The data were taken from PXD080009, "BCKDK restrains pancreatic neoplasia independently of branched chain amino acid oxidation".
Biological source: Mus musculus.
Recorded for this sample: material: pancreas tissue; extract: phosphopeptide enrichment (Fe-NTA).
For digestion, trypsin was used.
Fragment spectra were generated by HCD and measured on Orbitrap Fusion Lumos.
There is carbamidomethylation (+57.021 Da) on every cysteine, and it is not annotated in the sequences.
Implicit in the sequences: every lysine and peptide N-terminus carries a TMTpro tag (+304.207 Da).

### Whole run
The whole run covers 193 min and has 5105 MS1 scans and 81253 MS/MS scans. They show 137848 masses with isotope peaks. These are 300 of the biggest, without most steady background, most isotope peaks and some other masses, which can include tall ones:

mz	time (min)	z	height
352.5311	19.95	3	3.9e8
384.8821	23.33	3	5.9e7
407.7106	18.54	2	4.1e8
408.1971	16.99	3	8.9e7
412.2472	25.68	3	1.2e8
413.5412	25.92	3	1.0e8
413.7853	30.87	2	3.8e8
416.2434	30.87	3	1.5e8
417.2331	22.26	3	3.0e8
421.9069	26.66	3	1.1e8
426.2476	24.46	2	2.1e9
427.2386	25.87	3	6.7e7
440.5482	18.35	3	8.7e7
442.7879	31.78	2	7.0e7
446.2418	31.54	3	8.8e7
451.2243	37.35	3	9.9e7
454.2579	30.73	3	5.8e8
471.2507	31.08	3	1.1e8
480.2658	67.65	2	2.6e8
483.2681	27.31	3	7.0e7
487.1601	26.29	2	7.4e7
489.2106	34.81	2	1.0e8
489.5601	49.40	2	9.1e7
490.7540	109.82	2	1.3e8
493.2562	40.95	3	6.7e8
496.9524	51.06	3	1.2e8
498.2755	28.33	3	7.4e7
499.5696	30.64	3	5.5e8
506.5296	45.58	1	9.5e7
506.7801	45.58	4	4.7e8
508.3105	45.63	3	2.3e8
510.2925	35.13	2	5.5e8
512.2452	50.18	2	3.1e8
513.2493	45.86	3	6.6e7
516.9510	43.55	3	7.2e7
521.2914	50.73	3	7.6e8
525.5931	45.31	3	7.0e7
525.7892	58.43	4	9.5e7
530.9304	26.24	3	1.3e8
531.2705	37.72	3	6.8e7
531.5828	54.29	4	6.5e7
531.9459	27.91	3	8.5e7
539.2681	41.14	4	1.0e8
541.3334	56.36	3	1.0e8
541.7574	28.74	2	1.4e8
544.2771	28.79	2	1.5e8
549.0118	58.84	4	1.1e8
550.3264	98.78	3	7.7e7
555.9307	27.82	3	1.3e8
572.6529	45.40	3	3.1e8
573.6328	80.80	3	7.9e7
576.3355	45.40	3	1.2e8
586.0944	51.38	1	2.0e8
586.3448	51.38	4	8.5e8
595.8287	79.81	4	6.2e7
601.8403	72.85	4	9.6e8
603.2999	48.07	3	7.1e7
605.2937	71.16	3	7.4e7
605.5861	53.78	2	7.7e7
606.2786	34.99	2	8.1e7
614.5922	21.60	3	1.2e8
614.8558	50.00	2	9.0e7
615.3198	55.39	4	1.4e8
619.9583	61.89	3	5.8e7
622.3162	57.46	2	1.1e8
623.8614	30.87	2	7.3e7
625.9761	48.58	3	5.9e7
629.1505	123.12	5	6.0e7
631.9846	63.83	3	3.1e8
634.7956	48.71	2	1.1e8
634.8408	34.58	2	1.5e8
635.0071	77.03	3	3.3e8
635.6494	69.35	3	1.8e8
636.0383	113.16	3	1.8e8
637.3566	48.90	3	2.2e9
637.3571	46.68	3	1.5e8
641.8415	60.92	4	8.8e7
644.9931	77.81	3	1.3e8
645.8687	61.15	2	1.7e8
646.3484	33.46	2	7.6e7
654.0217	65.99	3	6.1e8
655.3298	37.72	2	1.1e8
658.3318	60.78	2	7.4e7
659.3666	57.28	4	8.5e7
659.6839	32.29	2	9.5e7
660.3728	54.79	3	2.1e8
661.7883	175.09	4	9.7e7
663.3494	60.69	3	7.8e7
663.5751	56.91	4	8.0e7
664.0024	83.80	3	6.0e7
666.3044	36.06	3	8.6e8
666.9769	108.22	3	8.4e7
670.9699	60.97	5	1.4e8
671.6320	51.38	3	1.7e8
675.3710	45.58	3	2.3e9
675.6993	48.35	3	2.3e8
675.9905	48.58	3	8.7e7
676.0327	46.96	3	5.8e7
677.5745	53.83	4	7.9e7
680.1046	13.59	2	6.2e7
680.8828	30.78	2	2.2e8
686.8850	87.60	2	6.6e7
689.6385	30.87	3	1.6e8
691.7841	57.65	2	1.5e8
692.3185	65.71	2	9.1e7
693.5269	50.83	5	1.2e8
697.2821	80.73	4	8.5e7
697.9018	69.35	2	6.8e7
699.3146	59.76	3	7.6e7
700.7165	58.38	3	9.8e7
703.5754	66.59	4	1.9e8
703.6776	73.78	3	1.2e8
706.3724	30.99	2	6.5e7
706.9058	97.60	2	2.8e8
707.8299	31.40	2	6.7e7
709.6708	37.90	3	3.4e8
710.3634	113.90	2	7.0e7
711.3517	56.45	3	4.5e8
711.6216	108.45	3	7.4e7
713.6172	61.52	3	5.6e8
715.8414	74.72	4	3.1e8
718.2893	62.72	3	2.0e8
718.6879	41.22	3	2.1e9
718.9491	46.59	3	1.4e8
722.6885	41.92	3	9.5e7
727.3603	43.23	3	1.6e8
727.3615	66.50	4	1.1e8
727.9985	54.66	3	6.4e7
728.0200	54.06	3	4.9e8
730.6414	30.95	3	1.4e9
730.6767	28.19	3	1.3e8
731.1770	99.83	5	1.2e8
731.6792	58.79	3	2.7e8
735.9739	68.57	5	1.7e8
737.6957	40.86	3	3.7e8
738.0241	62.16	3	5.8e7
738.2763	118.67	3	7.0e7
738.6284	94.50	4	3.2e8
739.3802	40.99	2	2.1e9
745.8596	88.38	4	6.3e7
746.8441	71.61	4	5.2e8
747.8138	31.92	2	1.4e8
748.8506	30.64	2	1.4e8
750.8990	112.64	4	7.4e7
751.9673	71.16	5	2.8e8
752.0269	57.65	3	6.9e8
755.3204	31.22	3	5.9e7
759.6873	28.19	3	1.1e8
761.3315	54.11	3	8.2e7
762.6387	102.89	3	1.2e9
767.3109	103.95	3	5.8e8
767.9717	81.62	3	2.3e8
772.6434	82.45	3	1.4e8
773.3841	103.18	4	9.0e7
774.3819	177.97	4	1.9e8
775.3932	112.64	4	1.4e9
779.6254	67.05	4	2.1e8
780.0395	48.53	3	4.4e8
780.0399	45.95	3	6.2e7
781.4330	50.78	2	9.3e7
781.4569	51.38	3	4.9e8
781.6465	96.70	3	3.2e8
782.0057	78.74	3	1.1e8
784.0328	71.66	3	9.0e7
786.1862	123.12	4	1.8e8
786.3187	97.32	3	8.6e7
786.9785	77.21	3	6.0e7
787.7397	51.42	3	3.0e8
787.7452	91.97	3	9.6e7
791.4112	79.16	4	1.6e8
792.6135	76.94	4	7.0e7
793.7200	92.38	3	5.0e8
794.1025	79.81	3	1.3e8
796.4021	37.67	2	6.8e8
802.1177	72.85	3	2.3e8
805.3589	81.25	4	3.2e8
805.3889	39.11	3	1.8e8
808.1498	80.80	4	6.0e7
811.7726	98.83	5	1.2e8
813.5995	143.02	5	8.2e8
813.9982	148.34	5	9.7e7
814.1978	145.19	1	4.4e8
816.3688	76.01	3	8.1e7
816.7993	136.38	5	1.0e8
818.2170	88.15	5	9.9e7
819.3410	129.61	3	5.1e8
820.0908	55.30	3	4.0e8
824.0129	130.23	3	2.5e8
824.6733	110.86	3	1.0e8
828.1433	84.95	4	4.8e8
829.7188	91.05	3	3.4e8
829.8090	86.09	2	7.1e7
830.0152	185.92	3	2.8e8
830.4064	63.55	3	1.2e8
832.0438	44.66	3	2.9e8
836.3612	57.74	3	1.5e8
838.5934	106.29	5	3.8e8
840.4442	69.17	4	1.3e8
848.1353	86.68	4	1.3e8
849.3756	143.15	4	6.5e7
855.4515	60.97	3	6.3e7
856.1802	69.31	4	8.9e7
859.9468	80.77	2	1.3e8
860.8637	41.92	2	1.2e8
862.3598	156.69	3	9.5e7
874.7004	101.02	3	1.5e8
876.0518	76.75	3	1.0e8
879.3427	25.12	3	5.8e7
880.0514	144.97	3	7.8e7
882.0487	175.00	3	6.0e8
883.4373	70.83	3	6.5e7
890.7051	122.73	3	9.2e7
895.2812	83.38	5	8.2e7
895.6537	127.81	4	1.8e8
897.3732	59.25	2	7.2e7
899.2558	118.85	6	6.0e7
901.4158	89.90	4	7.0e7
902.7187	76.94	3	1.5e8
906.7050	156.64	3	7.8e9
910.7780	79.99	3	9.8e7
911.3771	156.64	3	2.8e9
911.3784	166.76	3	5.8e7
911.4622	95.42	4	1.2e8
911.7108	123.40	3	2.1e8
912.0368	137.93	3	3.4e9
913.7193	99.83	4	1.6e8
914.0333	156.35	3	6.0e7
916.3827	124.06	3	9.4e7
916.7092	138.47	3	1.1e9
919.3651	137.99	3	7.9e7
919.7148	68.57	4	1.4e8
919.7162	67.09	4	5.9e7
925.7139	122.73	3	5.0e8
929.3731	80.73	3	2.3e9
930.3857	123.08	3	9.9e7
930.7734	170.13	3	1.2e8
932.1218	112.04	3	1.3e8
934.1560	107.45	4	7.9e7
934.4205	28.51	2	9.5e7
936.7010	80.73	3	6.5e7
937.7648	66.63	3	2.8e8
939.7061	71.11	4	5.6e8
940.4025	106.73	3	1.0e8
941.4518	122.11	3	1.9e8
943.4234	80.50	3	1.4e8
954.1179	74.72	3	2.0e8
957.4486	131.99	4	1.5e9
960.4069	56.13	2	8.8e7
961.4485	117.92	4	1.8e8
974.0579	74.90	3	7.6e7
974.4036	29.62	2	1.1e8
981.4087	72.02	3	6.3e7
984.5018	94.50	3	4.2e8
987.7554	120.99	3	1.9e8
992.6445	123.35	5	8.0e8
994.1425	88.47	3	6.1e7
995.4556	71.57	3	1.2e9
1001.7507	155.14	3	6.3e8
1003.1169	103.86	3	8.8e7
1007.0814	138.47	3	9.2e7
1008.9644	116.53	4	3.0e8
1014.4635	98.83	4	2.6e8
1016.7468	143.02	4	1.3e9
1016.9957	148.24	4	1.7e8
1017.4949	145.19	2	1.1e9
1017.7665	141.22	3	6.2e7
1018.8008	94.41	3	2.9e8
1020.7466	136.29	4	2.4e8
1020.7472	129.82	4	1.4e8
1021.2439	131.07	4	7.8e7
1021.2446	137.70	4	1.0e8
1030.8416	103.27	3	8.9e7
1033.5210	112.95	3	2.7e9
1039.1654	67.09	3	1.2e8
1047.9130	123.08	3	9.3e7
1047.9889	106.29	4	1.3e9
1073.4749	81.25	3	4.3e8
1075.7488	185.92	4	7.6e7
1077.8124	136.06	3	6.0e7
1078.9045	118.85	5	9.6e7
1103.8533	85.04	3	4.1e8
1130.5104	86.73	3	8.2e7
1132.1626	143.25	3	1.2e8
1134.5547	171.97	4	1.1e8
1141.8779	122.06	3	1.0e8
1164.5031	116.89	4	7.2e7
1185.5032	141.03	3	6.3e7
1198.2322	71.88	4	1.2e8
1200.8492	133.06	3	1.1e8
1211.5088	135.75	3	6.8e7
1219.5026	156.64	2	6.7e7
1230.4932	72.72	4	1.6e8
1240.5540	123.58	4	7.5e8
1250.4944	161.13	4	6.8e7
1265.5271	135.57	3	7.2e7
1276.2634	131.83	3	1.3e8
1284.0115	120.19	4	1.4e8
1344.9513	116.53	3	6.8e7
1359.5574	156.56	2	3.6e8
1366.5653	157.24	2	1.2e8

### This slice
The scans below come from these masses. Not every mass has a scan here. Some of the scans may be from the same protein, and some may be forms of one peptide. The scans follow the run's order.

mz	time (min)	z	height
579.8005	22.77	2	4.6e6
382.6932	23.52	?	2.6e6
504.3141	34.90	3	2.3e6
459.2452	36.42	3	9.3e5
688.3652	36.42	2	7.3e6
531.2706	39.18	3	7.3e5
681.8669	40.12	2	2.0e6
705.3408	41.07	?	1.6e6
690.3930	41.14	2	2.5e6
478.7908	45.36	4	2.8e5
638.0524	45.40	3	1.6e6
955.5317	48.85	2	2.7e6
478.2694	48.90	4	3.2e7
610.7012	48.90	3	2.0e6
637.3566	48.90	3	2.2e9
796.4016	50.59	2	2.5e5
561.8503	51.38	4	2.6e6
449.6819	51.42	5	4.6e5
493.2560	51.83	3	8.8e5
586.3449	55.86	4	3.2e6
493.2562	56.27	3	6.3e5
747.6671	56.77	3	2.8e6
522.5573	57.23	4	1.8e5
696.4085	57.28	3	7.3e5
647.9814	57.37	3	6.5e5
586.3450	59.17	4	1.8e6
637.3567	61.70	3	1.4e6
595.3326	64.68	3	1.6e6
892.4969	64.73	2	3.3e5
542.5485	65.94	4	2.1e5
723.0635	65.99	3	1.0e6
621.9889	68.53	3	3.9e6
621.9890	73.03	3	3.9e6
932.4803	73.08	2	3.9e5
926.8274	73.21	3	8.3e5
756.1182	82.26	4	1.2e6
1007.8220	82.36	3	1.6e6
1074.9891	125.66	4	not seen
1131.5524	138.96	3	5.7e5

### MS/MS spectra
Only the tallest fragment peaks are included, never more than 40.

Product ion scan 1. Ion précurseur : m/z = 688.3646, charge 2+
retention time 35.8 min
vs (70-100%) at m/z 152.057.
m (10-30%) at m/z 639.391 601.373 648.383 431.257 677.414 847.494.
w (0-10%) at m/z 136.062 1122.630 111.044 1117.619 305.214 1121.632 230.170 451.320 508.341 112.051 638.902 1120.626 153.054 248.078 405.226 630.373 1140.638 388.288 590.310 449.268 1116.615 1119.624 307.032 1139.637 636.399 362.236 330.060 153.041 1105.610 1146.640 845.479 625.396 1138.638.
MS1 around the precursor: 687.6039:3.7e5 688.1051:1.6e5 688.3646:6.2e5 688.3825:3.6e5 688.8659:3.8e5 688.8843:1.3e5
Peak annotations: {"y1": 451.32, "y2": 508.34, "y3": 636.40, "y5": 847.49, "b1": 362.24, "b2-H3PO4": 431.26, "cleaved tag": 305.21}
Leading candidate: GS(+79.97)PNQGK (confidence 85%)

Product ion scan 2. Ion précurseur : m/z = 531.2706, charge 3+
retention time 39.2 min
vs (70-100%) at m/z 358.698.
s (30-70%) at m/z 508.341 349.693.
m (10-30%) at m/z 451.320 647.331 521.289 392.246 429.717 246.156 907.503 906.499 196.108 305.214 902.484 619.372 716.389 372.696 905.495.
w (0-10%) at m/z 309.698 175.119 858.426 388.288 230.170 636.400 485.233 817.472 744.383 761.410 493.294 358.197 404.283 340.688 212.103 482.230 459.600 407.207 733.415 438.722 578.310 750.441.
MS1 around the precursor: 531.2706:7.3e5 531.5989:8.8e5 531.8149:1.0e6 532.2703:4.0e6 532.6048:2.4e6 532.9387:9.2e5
Relative to scan 1, this peptide measures about 216.08 Da heavier. Recurring here: scan 1's y1, y2 and y3. Moved by the same mass: that scan's b1 to 578.31 (b3 here).
Peak annotations: {"y1": 451.32, "y2": 508.34, "y3": 636.40, "y4": 750.44, "b1": 392.25, "b2": 521.29, "b3": 578.31, "y3-NH3": 619.37, "y4-NH3": 733.42, "b4-H3PO4": 647.33, "b5-H3PO4": 744.38, "b6-H3PO4": 858.43, "a2": 493.29, "cleaved tag": 305.21}
Leading candidate: SEGS(+79.97)PNQGK (confidence 99%)

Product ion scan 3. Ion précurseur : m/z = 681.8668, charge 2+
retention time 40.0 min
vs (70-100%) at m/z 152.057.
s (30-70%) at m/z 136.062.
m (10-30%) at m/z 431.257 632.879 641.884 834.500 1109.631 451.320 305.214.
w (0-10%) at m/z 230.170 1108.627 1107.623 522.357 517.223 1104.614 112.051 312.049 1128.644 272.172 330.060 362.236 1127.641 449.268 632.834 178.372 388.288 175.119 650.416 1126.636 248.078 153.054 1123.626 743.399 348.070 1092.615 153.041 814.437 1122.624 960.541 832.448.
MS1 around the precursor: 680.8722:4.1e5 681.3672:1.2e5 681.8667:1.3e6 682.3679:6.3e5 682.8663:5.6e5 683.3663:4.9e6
Peak annotations: {"y1": 451.32, "y2": 522.36, "y3": 650.42, "y5": 834.50, "b1": 362.24, "b2-H3PO4": 431.26, "b5-H3PO4": 743.40, "b6-H3PO4": 814.44, "precursor-H3PO4 2+": 632.88, "cleaved tag": 305.21}
Leading candidate: GS(+79.97)PSQAK (confidence 95%)

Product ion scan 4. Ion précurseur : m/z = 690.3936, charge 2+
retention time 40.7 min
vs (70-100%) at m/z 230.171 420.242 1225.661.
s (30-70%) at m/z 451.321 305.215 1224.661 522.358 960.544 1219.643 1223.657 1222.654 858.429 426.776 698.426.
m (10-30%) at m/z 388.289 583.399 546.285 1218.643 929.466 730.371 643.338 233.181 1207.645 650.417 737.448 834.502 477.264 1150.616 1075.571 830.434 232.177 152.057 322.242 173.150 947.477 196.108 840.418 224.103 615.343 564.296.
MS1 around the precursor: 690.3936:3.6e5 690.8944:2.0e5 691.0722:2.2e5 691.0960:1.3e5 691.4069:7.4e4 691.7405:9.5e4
Against scan 3, this peptide measures about 17.05 Da heavier. Shared peaks include that scan's y1, y2, y3 and y5.
Peak annotations: {"y1": 451.32, "y2": 522.36, "y3": 650.42, "y4": 737.45, "y5": 834.50, "y7": 960.54, "b1": 420.24, "b2": 477.26, "b3": 546.29, "b4": 643.34, "b5": 730.37, "b6": 858.43, "b7": 929.47, "b6-H2O": 840.42, "a4": 615.34, "a6": 830.43, "internal-GS(-18.01)P": 224.10, "cleaved tag": 305.22}
Leading candidate: DGS(-18.01)PSQAK (confidence 85%)

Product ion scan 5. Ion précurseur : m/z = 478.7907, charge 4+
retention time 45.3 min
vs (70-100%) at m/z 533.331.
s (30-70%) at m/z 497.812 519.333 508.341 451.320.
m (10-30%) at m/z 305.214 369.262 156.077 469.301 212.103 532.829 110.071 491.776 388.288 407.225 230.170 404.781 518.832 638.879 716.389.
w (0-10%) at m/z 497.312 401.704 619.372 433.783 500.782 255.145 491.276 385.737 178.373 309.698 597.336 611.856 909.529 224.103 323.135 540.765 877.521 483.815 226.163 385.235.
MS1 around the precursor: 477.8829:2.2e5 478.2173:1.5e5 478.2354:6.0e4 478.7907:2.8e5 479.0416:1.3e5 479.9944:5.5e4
Peak annotations: {"y1": 451.32, "y1 2+": 226.16, "y2": 508.34, "b1 2+": 369.26, "b2 2+": 404.78, "b3 2+": 469.30, "b4 2+": 497.81, "b5 2+": 533.33, "b7 2+": 638.88, "y3-NH3": 619.37, "internal-PN": 212.10, "cleaved tag": 305.21}
Leading candidate: KAEGAPNQGK (confidence 99%)

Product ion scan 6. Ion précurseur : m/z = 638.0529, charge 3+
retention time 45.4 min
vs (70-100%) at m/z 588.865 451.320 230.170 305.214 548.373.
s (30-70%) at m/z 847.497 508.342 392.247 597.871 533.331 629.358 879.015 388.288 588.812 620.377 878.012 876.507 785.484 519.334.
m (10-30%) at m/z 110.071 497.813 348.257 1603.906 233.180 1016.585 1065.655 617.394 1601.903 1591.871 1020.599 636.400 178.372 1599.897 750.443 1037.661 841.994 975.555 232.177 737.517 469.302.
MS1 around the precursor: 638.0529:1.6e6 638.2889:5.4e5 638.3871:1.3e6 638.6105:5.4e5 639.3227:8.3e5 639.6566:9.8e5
The same neutral mass as scan 5, at another charge and at about the same time. Shared peaks include that scan's b3 2+, b4 2+, b5 2+, y1 and y2.
Peak annotations: {"y1": 451.32, "y2": 508.34, "y3": 636.40, "y4": 750.44, "y5": 847.50, "y7": 975.56, "b1": 737.52, "b3 2+": 469.30, "b4 2+": 497.81, "b5": 1065.66, "b5 2+": 533.33, "a5": 1037.66, "cleaved tag": 305.21}
Leading candidate: KAEGAPNQGK (confidence 99%)

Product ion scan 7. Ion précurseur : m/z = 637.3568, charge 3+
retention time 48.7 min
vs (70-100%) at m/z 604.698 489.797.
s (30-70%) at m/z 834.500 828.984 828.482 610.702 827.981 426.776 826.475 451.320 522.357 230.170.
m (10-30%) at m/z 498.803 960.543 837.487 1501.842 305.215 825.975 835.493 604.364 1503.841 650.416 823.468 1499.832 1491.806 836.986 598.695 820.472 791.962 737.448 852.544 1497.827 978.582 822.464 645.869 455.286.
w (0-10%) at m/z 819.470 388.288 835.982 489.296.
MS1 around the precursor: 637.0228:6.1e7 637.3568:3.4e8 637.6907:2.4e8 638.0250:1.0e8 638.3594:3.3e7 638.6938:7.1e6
Compared with scan 3, the neutral mass is about 547.33 Da heavier. Shared peaks include scan 3's y1, y2, y3 and y5.
Peak annotations: {"y1": 451.32, "y2": 522.36, "y3": 650.42, "y4": 737.45, "y5": 834.50, "b2": 852.54, "b2 2+": 426.78, "b3 2+": 455.29, "y7-H3PO4": 960.54, "b4-H3PO4": 978.58, "b4-H3PO4 2+": 489.80, "b7-H3PO4 2+": 645.87, "precursor-H3PO4 3+": 604.70, "cleaved tag": 305.22}
Leading candidate: KDGS(+79.97)PSQAK (confidence 99%)

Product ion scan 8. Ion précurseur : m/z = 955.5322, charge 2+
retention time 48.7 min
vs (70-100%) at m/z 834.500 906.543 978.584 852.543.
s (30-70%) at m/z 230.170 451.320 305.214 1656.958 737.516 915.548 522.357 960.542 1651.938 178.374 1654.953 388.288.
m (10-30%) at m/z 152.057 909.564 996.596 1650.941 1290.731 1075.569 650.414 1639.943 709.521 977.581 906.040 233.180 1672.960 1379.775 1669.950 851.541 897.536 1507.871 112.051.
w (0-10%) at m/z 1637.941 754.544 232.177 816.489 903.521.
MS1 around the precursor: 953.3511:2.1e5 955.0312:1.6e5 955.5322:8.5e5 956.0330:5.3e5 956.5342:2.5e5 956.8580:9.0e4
Same neutral mass as scan 7, in a different charge state and at about the same time. Recurring here: scan 7's b2, y1, y2, y3 and y5.
Peak annotations: {"y1": 451.32, "y2": 522.36, "y3": 650.41, "y5": 834.50, "b1": 737.52, "b2": 852.54, "b3": 909.56, "y5-H2O": 816.49, "y6-H3PO4": 903.52, "y7-H3PO4": 960.54, "y8-H3PO4": 1075.57, "b4-H3PO4": 978.58, "b7-H3PO4": 1290.73, "a1": 709.52, "precursor-H3PO4 2+": 906.54, "cleaved tag": 305.21}
Leading candidate: KDGS(+79.97)PSQAK (confidence 90%) / KDGSPS(+79.97)QAK (confidence 10%)

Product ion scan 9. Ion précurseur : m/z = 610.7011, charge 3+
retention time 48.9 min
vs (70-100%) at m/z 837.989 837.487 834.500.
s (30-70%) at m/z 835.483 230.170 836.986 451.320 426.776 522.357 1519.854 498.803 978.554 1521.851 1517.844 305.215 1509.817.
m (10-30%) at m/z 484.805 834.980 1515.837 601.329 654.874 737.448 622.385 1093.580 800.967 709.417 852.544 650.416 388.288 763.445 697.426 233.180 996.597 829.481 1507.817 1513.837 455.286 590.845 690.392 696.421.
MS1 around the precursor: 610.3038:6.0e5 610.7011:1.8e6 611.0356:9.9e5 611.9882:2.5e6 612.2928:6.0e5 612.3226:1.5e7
Against scan 7, the neutral mass is about 79.97 Da lighter. The peaks in common include that scan's b2, b2 2+, b3 2+, y1, y2, y3, y4 and y5.
Peak annotations: {"y1": 451.32, "y2": 522.36, "y3": 650.42, "y4": 737.45, "y5": 834.50, "y7": 978.55, "y8": 1093.58, "b2": 852.54, "b2 2+": 426.78, "b3 2+": 455.29, "b4": 996.60, "b4 2+": 498.80, "b6 2+": 590.85, "b7 2+": 654.87, "b8 2+": 690.39, "cleaved tag": 305.22}
Leading candidate: KDGSPSQAK (confidence 99%)

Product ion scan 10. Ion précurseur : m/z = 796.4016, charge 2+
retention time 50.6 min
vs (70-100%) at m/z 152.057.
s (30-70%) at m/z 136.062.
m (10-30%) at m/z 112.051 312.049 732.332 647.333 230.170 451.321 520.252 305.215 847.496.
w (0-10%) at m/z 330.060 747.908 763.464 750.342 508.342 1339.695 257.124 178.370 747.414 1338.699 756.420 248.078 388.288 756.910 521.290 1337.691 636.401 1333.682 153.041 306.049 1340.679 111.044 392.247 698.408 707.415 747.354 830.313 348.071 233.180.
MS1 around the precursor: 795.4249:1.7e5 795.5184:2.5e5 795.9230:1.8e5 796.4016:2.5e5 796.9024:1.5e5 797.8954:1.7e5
The same neutral mass as scan 2, in a different charge state, but 11 min later. Shared peaks include scan 2's b1, b2, y1, y2 and y3.
Peak annotations: {"y1": 451.32, "y2": 508.34, "y3": 636.40, "y5": 847.50, "b1": 392.25, "b2": 521.29, "b4-H3PO4": 647.33, "precursor-H3PO4 2+": 747.41, "cleaved tag": 305.22}
Leading candidate: SEGS(+79.97)PNQGK (confidence 90%)

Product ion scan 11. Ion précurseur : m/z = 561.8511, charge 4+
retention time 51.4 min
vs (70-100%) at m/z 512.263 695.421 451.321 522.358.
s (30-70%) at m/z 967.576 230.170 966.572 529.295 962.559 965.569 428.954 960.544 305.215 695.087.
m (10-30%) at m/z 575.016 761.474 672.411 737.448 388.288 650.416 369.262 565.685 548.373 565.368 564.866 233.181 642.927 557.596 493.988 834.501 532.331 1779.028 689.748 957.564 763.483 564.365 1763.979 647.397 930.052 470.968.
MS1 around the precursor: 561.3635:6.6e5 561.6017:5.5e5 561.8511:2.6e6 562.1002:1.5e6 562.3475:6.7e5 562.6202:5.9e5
Compared with scan 4, this peptide measures about 864.60 Da heavier. Recurring here: that scan's y1, y2, y3, y4, y5 and y7.
Peak annotations: {"y1": 451.32, "y2": 522.36, "y3": 650.42, "y4": 737.45, "y5": 834.50, "y7": 960.54, "b1 2+": 369.26, "b3 2+": 642.93, "b3 3+": 428.95, "b5 3+": 470.97, "b7 3+": 532.33, "b8 3+": 575.02, "precursor-NH3 4+": 557.60, "cleaved tag": 305.22}
Leading candidate: KKDGS(-18.01)PSQAK (confidence 85%)

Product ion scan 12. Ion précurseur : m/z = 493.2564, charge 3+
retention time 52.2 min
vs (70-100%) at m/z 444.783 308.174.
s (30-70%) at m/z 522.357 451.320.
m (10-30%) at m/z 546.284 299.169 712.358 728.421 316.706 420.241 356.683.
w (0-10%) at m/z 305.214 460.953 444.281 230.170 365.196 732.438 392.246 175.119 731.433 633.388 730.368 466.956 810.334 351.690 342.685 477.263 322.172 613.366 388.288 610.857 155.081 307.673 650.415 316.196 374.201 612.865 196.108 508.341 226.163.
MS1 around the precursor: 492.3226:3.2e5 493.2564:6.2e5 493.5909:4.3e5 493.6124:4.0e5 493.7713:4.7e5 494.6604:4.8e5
Against scan 3, this peptide measures about 115.03 Da heavier. Recurring here: that scan's y1, y2 and y3. Shifted by that mass: scan 3's b1 to 477.26 (b2 here).
Peak annotations: {"y1": 451.32, "y1 2+": 226.16, "y2": 522.36, "y3": 650.42, "b1": 420.24, "b2": 477.26, "y3-NH3": 633.39, "b3-H3PO4": 546.28, "b5-H3PO4": 730.37, "b5-H2O": 810.33, "a1": 392.25, "cleaved tag": 305.21}
Leading candidate: DGS(+79.97)PSQAK (confidence 99%)

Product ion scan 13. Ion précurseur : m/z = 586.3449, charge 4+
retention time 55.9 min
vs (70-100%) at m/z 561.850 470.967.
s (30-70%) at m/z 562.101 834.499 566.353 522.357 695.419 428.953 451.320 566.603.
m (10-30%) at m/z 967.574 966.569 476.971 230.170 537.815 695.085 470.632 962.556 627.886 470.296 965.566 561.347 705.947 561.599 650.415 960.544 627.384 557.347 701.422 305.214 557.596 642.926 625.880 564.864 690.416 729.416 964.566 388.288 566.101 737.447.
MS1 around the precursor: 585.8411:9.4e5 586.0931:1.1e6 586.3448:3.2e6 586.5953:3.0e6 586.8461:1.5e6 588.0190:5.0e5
Compared with scan 8, this peptide measures about 432.30 Da heavier. The peaks in common include scan 8's y1, y2, y3 and y5.
Peak annotations: {"y1": 451.32, "y2": 522.36, "y3": 650.42, "y4": 737.45, "y5": 834.50, "b3 2+": 642.93, "b3 3+": 428.95, "y7-H3PO4": 960.54, "b5-H3PO4 2+": 705.95, "precursor-H3PO4 4+": 561.85, "cleaved tag": 305.21, "precursor-H3PO4 4+ isotope": 562.10}
Leading candidate: KKDGS(+79.97)PSQAK (confidence 99%)

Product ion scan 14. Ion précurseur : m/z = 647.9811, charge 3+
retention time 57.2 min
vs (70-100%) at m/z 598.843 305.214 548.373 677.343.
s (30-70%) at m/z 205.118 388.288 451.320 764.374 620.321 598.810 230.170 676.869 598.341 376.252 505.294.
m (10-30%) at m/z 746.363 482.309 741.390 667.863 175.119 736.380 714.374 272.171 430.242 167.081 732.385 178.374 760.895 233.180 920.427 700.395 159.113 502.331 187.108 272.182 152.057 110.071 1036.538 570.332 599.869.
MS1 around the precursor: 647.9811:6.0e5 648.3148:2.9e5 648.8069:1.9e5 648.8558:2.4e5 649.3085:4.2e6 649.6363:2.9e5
Peak annotations: {"y2": 205.12, "b1": 376.25, "b2": 505.29, "b3": 620.32, "b4": 677.34, "b5": 764.37, "y2-H2O": 187.11, "b5-H2O": 746.36, "b7-H3PO4": 920.43, "b8-H3PO4 2+": 676.87, "b9-H3PO4 2+": 741.39, "a5": 736.38, "cleaved tag": 305.21}
Leading candidate: AEDGSSS(+79.97)KEGTSV (confidence 65%) / AEDGSS(+79.97)SKEGTSV (confidence 30%)

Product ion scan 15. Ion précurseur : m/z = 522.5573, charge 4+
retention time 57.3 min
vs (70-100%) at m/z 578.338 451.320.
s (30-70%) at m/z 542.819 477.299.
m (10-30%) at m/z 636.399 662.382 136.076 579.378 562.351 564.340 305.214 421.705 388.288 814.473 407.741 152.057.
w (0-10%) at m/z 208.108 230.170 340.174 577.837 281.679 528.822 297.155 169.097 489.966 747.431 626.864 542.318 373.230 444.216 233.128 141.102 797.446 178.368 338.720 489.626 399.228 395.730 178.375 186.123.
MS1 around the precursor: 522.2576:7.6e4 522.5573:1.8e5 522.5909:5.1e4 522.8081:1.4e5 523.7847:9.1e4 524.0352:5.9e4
Peak annotations: {"y1": 451.32, "y2": 579.38, "y3": 636.40, "b3 2+": 477.30, "b4 2+": 542.82, "b5 2+": 578.34, "b6 2+": 626.86, "b7 2+": 662.38, "y2-NH3": 562.35, "y2-NH3 2+": 281.68, "y4-NH3": 747.43, "internal-AP-CO": 141.10, "internal-AP": 169.10, "internal-PAQ": 297.16, "cleaved tag": 305.21}
Leading candidate: KSEMAPAQGQK (confidence 99%)

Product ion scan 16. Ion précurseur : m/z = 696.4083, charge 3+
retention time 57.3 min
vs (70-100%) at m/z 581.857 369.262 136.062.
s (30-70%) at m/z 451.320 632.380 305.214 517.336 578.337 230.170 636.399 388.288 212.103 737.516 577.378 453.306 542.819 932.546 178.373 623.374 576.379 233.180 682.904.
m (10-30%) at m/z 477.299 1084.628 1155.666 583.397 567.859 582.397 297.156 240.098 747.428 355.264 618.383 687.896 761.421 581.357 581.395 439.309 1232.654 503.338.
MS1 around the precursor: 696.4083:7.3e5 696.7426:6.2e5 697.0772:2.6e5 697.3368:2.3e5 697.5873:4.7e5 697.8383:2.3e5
Same neutral mass as scan 15, at another charge and at about the same time. Shared peaks include scan 15's b3 2+, b4 2+, b5 2+, y1 and y3.
Peak annotations: {"y1": 451.32, "y3": 636.40, "y6": 932.55, "b1": 737.52, "b1 2+": 369.26, "b3 2+": 477.30, "b4": 1084.63, "b4 2+": 542.82, "b5": 1155.67, "b5 2+": 578.34, "y4-NH3": 747.43, "internal-PAQ": 297.16, "cleaved tag": 305.21}
Leading candidate: KSEMAPAQGQK (confidence 99%)

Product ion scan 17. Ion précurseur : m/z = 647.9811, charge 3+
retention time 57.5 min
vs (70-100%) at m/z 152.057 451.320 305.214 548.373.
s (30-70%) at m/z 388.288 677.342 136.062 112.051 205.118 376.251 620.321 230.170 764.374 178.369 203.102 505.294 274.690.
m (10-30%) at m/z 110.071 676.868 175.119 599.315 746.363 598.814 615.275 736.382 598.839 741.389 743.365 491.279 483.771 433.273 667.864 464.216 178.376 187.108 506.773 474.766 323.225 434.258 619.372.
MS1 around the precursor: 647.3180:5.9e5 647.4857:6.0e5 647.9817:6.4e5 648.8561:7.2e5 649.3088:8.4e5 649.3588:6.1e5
Peak annotations: {"y2": 205.12, "b1": 376.25, "b2": 505.29, "b3": 620.32, "b4": 677.34, "b5": 764.37, "y2-H2O": 187.11, "b5-H2O": 746.36, "b8-H3PO4 2+": 676.87, "b9-H3PO4 2+": 741.39, "a5": 736.38, "internal-KEG": 619.37, "cleaved tag": 305.21}
Leading candidate: AEDGSSS(+79.97)KEGTSV (confidence 60%) / AEDGSS(+79.97)SKEGTSV (confidence 35%)

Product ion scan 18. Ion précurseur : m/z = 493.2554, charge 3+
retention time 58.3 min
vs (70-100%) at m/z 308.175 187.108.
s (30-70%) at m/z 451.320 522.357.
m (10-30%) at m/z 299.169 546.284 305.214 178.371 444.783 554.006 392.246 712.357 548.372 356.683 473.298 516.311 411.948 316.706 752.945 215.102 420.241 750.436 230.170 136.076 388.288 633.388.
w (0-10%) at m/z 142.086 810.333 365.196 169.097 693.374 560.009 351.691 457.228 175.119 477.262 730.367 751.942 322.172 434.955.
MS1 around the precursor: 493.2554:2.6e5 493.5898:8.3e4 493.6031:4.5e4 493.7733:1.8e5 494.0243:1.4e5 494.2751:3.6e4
The same precursor as scan 12, but 6 min later. Recurring here: scan 12's b1, b2, y1 and y2.
Peak annotations: {"y1": 451.32, "y2": 522.36, "b1": 420.24, "b2": 477.26, "y3-NH3": 633.39, "b3-H3PO4": 546.28, "b5-H3PO4": 730.37, "b5-H2O": 810.33, "a1": 392.25, "cleaved tag": 305.21}
Leading candidate: DGS(+79.97)PSQAK (confidence 99%)

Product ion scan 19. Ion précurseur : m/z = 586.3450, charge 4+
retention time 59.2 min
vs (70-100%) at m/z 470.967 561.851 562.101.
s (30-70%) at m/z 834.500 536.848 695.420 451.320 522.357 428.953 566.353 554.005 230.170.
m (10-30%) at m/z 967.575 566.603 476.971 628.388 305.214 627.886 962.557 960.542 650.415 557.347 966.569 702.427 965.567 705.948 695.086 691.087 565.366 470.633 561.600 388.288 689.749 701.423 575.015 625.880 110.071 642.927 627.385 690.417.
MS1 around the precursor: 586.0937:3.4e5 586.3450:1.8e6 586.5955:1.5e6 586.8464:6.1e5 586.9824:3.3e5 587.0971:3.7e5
Same precursor as scan 13, but 3 min later. Shared peaks include that scan's b3 2+, b3 3+, y1, y2, y3 and y5.
Peak annotations: {"y1": 451.32, "y2": 522.36, "y3": 650.42, "y5": 834.50, "b3 2+": 642.93, "b3 3+": 428.95, "y7-H3PO4": 960.54, "b5-H3PO4 2+": 705.95, "precursor-H3PO4 4+": 561.85, "cleaved tag": 305.21, "precursor-H3PO4 4+ isotope": 562.10}
Leading candidate: KKDGS(+79.97)PSQAK (confidence 99%)

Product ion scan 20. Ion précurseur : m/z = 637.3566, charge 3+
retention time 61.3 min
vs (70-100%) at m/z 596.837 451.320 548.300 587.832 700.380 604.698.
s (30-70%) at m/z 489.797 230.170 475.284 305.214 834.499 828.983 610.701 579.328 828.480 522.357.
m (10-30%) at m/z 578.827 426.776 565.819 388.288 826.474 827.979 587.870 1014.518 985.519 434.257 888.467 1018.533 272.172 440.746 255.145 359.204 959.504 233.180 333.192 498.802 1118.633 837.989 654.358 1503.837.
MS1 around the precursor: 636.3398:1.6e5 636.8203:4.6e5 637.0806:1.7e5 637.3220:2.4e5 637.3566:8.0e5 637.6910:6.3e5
Same precursor as scan 7, but 13 min later. Shared peaks include that scan's b2 2+, y1, y2 and y5.
Peak annotations: {"y1": 451.32, "y2": 522.36, "y5": 834.50, "b2 2+": 426.78, "b4-H3PO4 2+": 489.80, "precursor-H3PO4 3+": 604.70, "cleaved tag": 305.21}
Leading candidate: KDGS(+79.97)PSQAK (confidence 99%)

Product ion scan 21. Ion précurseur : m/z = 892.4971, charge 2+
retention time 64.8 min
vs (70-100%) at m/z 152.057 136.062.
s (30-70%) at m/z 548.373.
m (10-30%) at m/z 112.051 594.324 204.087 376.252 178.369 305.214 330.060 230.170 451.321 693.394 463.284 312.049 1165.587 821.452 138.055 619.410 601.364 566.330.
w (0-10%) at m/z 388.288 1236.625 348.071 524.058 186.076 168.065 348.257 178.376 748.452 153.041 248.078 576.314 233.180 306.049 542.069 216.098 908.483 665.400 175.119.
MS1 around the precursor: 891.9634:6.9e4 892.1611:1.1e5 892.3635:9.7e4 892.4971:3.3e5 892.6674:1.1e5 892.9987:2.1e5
Peak annotations: {"y1": 451.32, "y2": 548.37, "y3": 619.41, "y4": 748.45, "b1": 376.25, "b2": 463.28, "b3": 594.32, "b4": 693.39, "b5": 821.45, "b6": 908.48, "b8": 1165.59, "b9": 1236.63, "b3-H2O": 576.31, "a1": 348.26, "a3": 566.33, "a4": 665.40, "cleaved tag": 305.21}
Leading candidate: ASMVQSQEAPK (confidence 99%)

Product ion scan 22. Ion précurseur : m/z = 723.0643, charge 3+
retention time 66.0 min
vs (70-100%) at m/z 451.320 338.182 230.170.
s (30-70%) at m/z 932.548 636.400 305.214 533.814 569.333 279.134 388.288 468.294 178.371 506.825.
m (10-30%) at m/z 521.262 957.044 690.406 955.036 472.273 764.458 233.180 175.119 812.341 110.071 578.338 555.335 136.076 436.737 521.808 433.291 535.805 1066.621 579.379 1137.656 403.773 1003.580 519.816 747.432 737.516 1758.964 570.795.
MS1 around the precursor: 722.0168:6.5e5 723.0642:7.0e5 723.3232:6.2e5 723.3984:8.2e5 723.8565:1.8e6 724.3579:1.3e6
Against scan 16, the neutral mass is about 79.97 Da heavier. The peaks in common include that scan's b1, y1, y3 and y6.
Peak annotations: {"y1": 451.32, "y2": 579.38, "y3": 636.40, "y4": 764.46, "y6": 932.55, "y7": 1003.58, "b1": 737.52, "y4-NH3": 747.43, "b2-H3PO4 2+": 403.77, "b3-H3PO4 2+": 468.29, "b4-H3PO4": 1066.62, "b4-H3PO4 2+": 533.81, "b5-H3PO4": 1137.66, "b5-H3PO4 2+": 569.33, "precursor-H3PO4 3+": 690.41, "cleaved tag": 305.21}
Leading candidate: KS(+79.97)EMAPAQGQK (confidence 99%)

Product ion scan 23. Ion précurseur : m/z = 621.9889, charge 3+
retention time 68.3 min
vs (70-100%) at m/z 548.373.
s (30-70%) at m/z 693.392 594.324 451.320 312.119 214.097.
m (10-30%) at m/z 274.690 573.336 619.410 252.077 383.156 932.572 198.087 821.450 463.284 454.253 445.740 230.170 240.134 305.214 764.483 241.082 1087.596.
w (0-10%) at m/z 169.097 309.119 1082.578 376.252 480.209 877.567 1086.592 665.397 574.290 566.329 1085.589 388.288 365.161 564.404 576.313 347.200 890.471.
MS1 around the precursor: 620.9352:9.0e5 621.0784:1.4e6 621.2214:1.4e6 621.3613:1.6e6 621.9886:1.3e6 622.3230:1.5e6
Against scan 21, this peptide measures about 79.97 Da heavier. The peaks in common include scan 21's b1, b2, b3, b4, b5, y1, y2 and y3.
Peak annotations: {"y1": 451.32, "y2": 548.37, "y2 2+": 274.69, "y3": 619.41, "b1": 376.25, "b2": 463.28, "b3": 594.32, "b4": 693.39, "b5": 821.45, "b3-H2O": 576.31, "b6-H3PO4": 890.47, "a3": 566.33, "a4": 665.40, "internal-AP": 169.10, "cleaved tag": 305.21}
Leading candidate: ASMVQS(+79.97)QEAPK (confidence 99%)

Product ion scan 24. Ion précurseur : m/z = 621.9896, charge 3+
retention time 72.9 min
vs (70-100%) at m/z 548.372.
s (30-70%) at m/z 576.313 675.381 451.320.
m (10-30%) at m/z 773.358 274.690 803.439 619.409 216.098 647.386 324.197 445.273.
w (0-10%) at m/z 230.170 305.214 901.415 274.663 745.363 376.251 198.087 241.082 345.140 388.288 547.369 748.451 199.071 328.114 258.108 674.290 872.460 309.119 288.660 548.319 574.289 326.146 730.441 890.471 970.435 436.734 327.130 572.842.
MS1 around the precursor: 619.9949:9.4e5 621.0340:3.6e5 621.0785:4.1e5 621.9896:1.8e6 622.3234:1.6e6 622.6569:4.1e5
Same precursor as scan 23, but 5 min later. A modification may sit on another residue here, which would move the fragments between the two sites. The peaks in common include scan 23's b1, y1, y2, y2 2+ and y3.
Peak annotations: {"y1": 451.32, "y2": 548.37, "y2 2+": 274.69, "y3": 619.41, "y4": 748.45, "b1": 376.25, "b3": 674.29, "b4": 773.36, "b5": 901.42, "y4-H2O": 730.44, "b2-H3PO4": 445.27, "b3-H3PO4": 576.31, "b4-H3PO4": 675.38, "b5-H3PO4": 803.44, "b6-H3PO4": 890.47, "b6-H2O": 970.44, "a4": 745.36, "internal-QS-H2O": 198.09, "internal-QS": 216.10, "internal-QE": 258.11, "internal-SQE-H2O": 327.13, "internal-SQE": 345.14, "cleaved tag": 305.21}
Leading candidate: AS(+79.97)MVQSQEAPK (confidence 99%)

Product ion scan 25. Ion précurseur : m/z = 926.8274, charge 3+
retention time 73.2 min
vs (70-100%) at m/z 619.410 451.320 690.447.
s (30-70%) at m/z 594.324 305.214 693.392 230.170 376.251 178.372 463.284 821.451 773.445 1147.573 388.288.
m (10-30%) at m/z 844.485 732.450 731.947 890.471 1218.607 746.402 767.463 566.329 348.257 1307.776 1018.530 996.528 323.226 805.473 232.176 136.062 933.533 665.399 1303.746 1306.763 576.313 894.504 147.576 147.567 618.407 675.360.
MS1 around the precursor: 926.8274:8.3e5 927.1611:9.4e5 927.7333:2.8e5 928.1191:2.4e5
Against scan 24, the neutral mass is about 914.51 Da heavier. Shared peaks include scan 24's b1 and y1. Shifted by that mass, divided by the ion's charge: scan 24's y2 2+ to 731.95 (y8 2+ here).
Peak annotations: {"y1": 451.32, "y3": 619.41, "y4": 690.45, "y5": 805.47, "y6": 933.53, "y8 2+": 731.95, "y9 2+": 767.46, "b1": 376.25, "b2": 463.28, "b3": 594.32, "b4": 693.39, "b5": 821.45, "b3-H2O": 576.31, "b6-H3PO4": 890.47, "b7-H3PO4": 1018.53, "b8-H3PO4": 1147.57, "b9-H3PO4": 1218.61, "a1": 348.26, "a3": 566.33, "a4": 665.40, "internal-PKQD": 773.45, "internal-PKQDA": 844.49, "cleaved tag": 305.21, "y8 2+ isotope": 732.45}
Leading candidate: ASMVQS(+79.97)QEAPKQDAPAK (confidence 99%)

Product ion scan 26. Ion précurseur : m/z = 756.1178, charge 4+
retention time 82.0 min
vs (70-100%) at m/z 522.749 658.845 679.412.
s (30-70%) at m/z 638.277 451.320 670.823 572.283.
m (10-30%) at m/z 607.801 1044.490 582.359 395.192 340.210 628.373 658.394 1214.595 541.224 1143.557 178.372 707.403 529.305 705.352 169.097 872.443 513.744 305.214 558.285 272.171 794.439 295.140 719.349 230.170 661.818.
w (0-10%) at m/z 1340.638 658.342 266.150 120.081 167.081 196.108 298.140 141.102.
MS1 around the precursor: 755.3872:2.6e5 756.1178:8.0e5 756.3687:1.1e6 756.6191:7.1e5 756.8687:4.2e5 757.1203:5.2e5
Peak annotations: {"y1": 451.32, "y2": 582.36, "y3": 679.41, "y3 2+": 340.21, "y4": 794.44, "y9 2+": 658.85, "b2": 529.31, "b3": 628.37, "b5": 872.44, "b7": 1044.49, "b7 2+": 522.75, "b8": 1143.56, "b8 2+": 572.28, "b9": 1214.60, "b9 2+": 607.80, "b7-H2O 2+": 513.74, "b11-H3PO4": 1340.64, "b11-H3PO4 2+": 670.82, "b12-H3PO4 2+": 719.35, "internal-PA-CO": 141.10, "internal-PA": 169.10, "internal-PPA": 266.15, "internal-PAE": 298.14, "internal-PPAE": 395.19, "internal-PAEQD": 541.22, "internal-PPAEQD": 638.28, "cleaved tag": 305.21}
Leading candidate: SHVEDGDVAGS(+79.97)PAVPPAEQDPMK (confidence 99%)

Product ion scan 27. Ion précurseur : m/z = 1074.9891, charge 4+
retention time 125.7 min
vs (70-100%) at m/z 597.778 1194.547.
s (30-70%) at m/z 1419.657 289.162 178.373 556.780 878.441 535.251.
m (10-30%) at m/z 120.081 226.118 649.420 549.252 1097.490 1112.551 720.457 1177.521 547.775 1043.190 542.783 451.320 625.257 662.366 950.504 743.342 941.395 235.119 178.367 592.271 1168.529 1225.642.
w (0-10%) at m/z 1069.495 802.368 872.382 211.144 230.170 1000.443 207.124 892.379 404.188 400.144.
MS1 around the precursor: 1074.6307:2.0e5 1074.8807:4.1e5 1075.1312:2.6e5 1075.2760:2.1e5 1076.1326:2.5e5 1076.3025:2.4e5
Peak annotations: none made
Leading candidate: unidentified

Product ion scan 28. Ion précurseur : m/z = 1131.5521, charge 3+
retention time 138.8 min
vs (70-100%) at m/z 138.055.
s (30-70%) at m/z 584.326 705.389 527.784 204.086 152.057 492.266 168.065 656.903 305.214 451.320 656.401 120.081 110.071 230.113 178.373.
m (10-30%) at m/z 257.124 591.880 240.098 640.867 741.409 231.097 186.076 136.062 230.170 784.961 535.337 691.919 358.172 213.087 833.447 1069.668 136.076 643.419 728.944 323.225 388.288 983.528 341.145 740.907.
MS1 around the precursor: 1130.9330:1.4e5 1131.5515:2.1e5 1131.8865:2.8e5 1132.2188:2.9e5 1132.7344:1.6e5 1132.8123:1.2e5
Peak annotations: {"b5": 983.53, "b5 2+": 492.27, "b6 2+": 527.78, "b7 2+": 584.33, "b8 2+": 640.87, "b9 2+": 705.39, "b10 2+": 740.91, "b12 2+": 833.45, "y2-H2O": 230.11, "y2-NH3": 231.10, "y3-H2O": 358.17, "b3-H3PO4": 643.42, "b7-H3PO4": 1069.67, "b7-H3PO4 2+": 535.34, "b8-H3PO4 2+": 591.88, "b9-H3PO4 2+": 656.40, "b10-H3PO4 2+": 691.92, "internal-QQ": 257.12, "imm(H)": 110.07, "cleaved tag": 305.21, "b9-H3PO4 2+ isotope": 656.90, "b10 2+ isotope": 741.41}
Leading candidate: IRS(+79.97)IEALLEAGQAQDTQASHAEANQQQT (confidence 90%)

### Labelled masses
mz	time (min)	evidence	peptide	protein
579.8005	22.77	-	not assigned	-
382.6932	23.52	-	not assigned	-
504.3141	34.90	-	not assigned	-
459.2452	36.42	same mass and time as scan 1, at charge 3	GS(+79.97)PNQGK	Rrbp1
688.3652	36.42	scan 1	GS(+79.97)PNQGK	Rrbp1
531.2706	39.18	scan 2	SEGS(+79.97)PNQGK	Rrbp1
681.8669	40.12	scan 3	GS(+79.97)PSQAK	Rrbp1
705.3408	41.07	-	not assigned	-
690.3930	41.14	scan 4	DGS(-18.01)PSQAK	Rrbp1
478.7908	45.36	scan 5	KAEGAPNQGK	Rrbp1
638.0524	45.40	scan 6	KAEGAPNQGK	Rrbp1
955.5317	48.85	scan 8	KDGS(+79.97)PSQAK (site uncertain)	Rrbp1
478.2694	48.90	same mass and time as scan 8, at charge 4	KDGS(+79.97)PSQAK (site uncertain)	Rrbp1
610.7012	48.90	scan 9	KDGSPSQAK	Rrbp1
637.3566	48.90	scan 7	KDGS(+79.97)PSQAK	Rrbp1
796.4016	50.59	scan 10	SEGS(+79.97)PNQGK	Rrbp1
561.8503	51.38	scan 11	KKDGS(-18.01)PSQAK	Rrbp1
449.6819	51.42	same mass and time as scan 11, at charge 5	KKDGS(-18.01)PSQAK	Rrbp1
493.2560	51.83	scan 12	DGS(+79.97)PSQAK	Rrbp1
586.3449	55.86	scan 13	KKDGS(+79.97)PSQAK	Rrbp1
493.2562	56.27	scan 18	DGS(+79.97)PSQAK	Rrbp1
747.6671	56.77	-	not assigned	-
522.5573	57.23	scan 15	KSEMAPAQGQK	Rrbp1
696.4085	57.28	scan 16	KSEMAPAQGQK	Rrbp1
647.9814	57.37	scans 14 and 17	AEDGSSS(+79.97)KEGTSV (site uncertain)	Rrbp1
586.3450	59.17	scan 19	KKDGS(+79.97)PSQAK	Rrbp1
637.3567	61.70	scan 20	KDGS(+79.97)PSQAK	Rrbp1
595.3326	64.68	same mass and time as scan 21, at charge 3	ASMVQSQEAPK	Rrbp1
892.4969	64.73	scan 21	ASMVQSQEAPK	Rrbp1
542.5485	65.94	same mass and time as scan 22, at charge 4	KS(+79.97)EMAPAQGQK	Rrbp1
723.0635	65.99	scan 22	KS(+79.97)EMAPAQGQK	Rrbp1
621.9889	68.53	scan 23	ASMVQS(+79.97)QEAPK	Rrbp1
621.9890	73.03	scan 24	AS(+79.97)MVQSQEAPK	Rrbp1
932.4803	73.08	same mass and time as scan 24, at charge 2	AS(+79.97)MVQSQEAPK	Rrbp1
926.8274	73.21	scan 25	ASMVQS(+79.97)QEAPKQDAPAK	Rrbp1
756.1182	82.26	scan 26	SHVEDGDVAGS(+79.97)PAVPPAEQDPMK	Rrbp1
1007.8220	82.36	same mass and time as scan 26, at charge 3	SHVEDGDVAGS(+79.97)PAVPPAEQDPMK	Rrbp1
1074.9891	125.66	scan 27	not assigned	-
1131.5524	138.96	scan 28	IRS(+79.97)IEALLEAGQAQDTQASHAEANQQQT	Rrbp1

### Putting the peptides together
- Scans 1, 2, 3, 4, 5, 6, 7, 8, 9, 10, 11, 12, 13, 14, 15, 16, 17, 18, 19, 20, 21, 22, 23, 24, 25, 26 and 28: 13 peptides of Ribosome-binding protein 1 (Rrbp1, Q99PL5). These scans cover residues 763-791, 802-829, 1160-1187, 1462-1484 and 1593-1605 of its 1605 residues.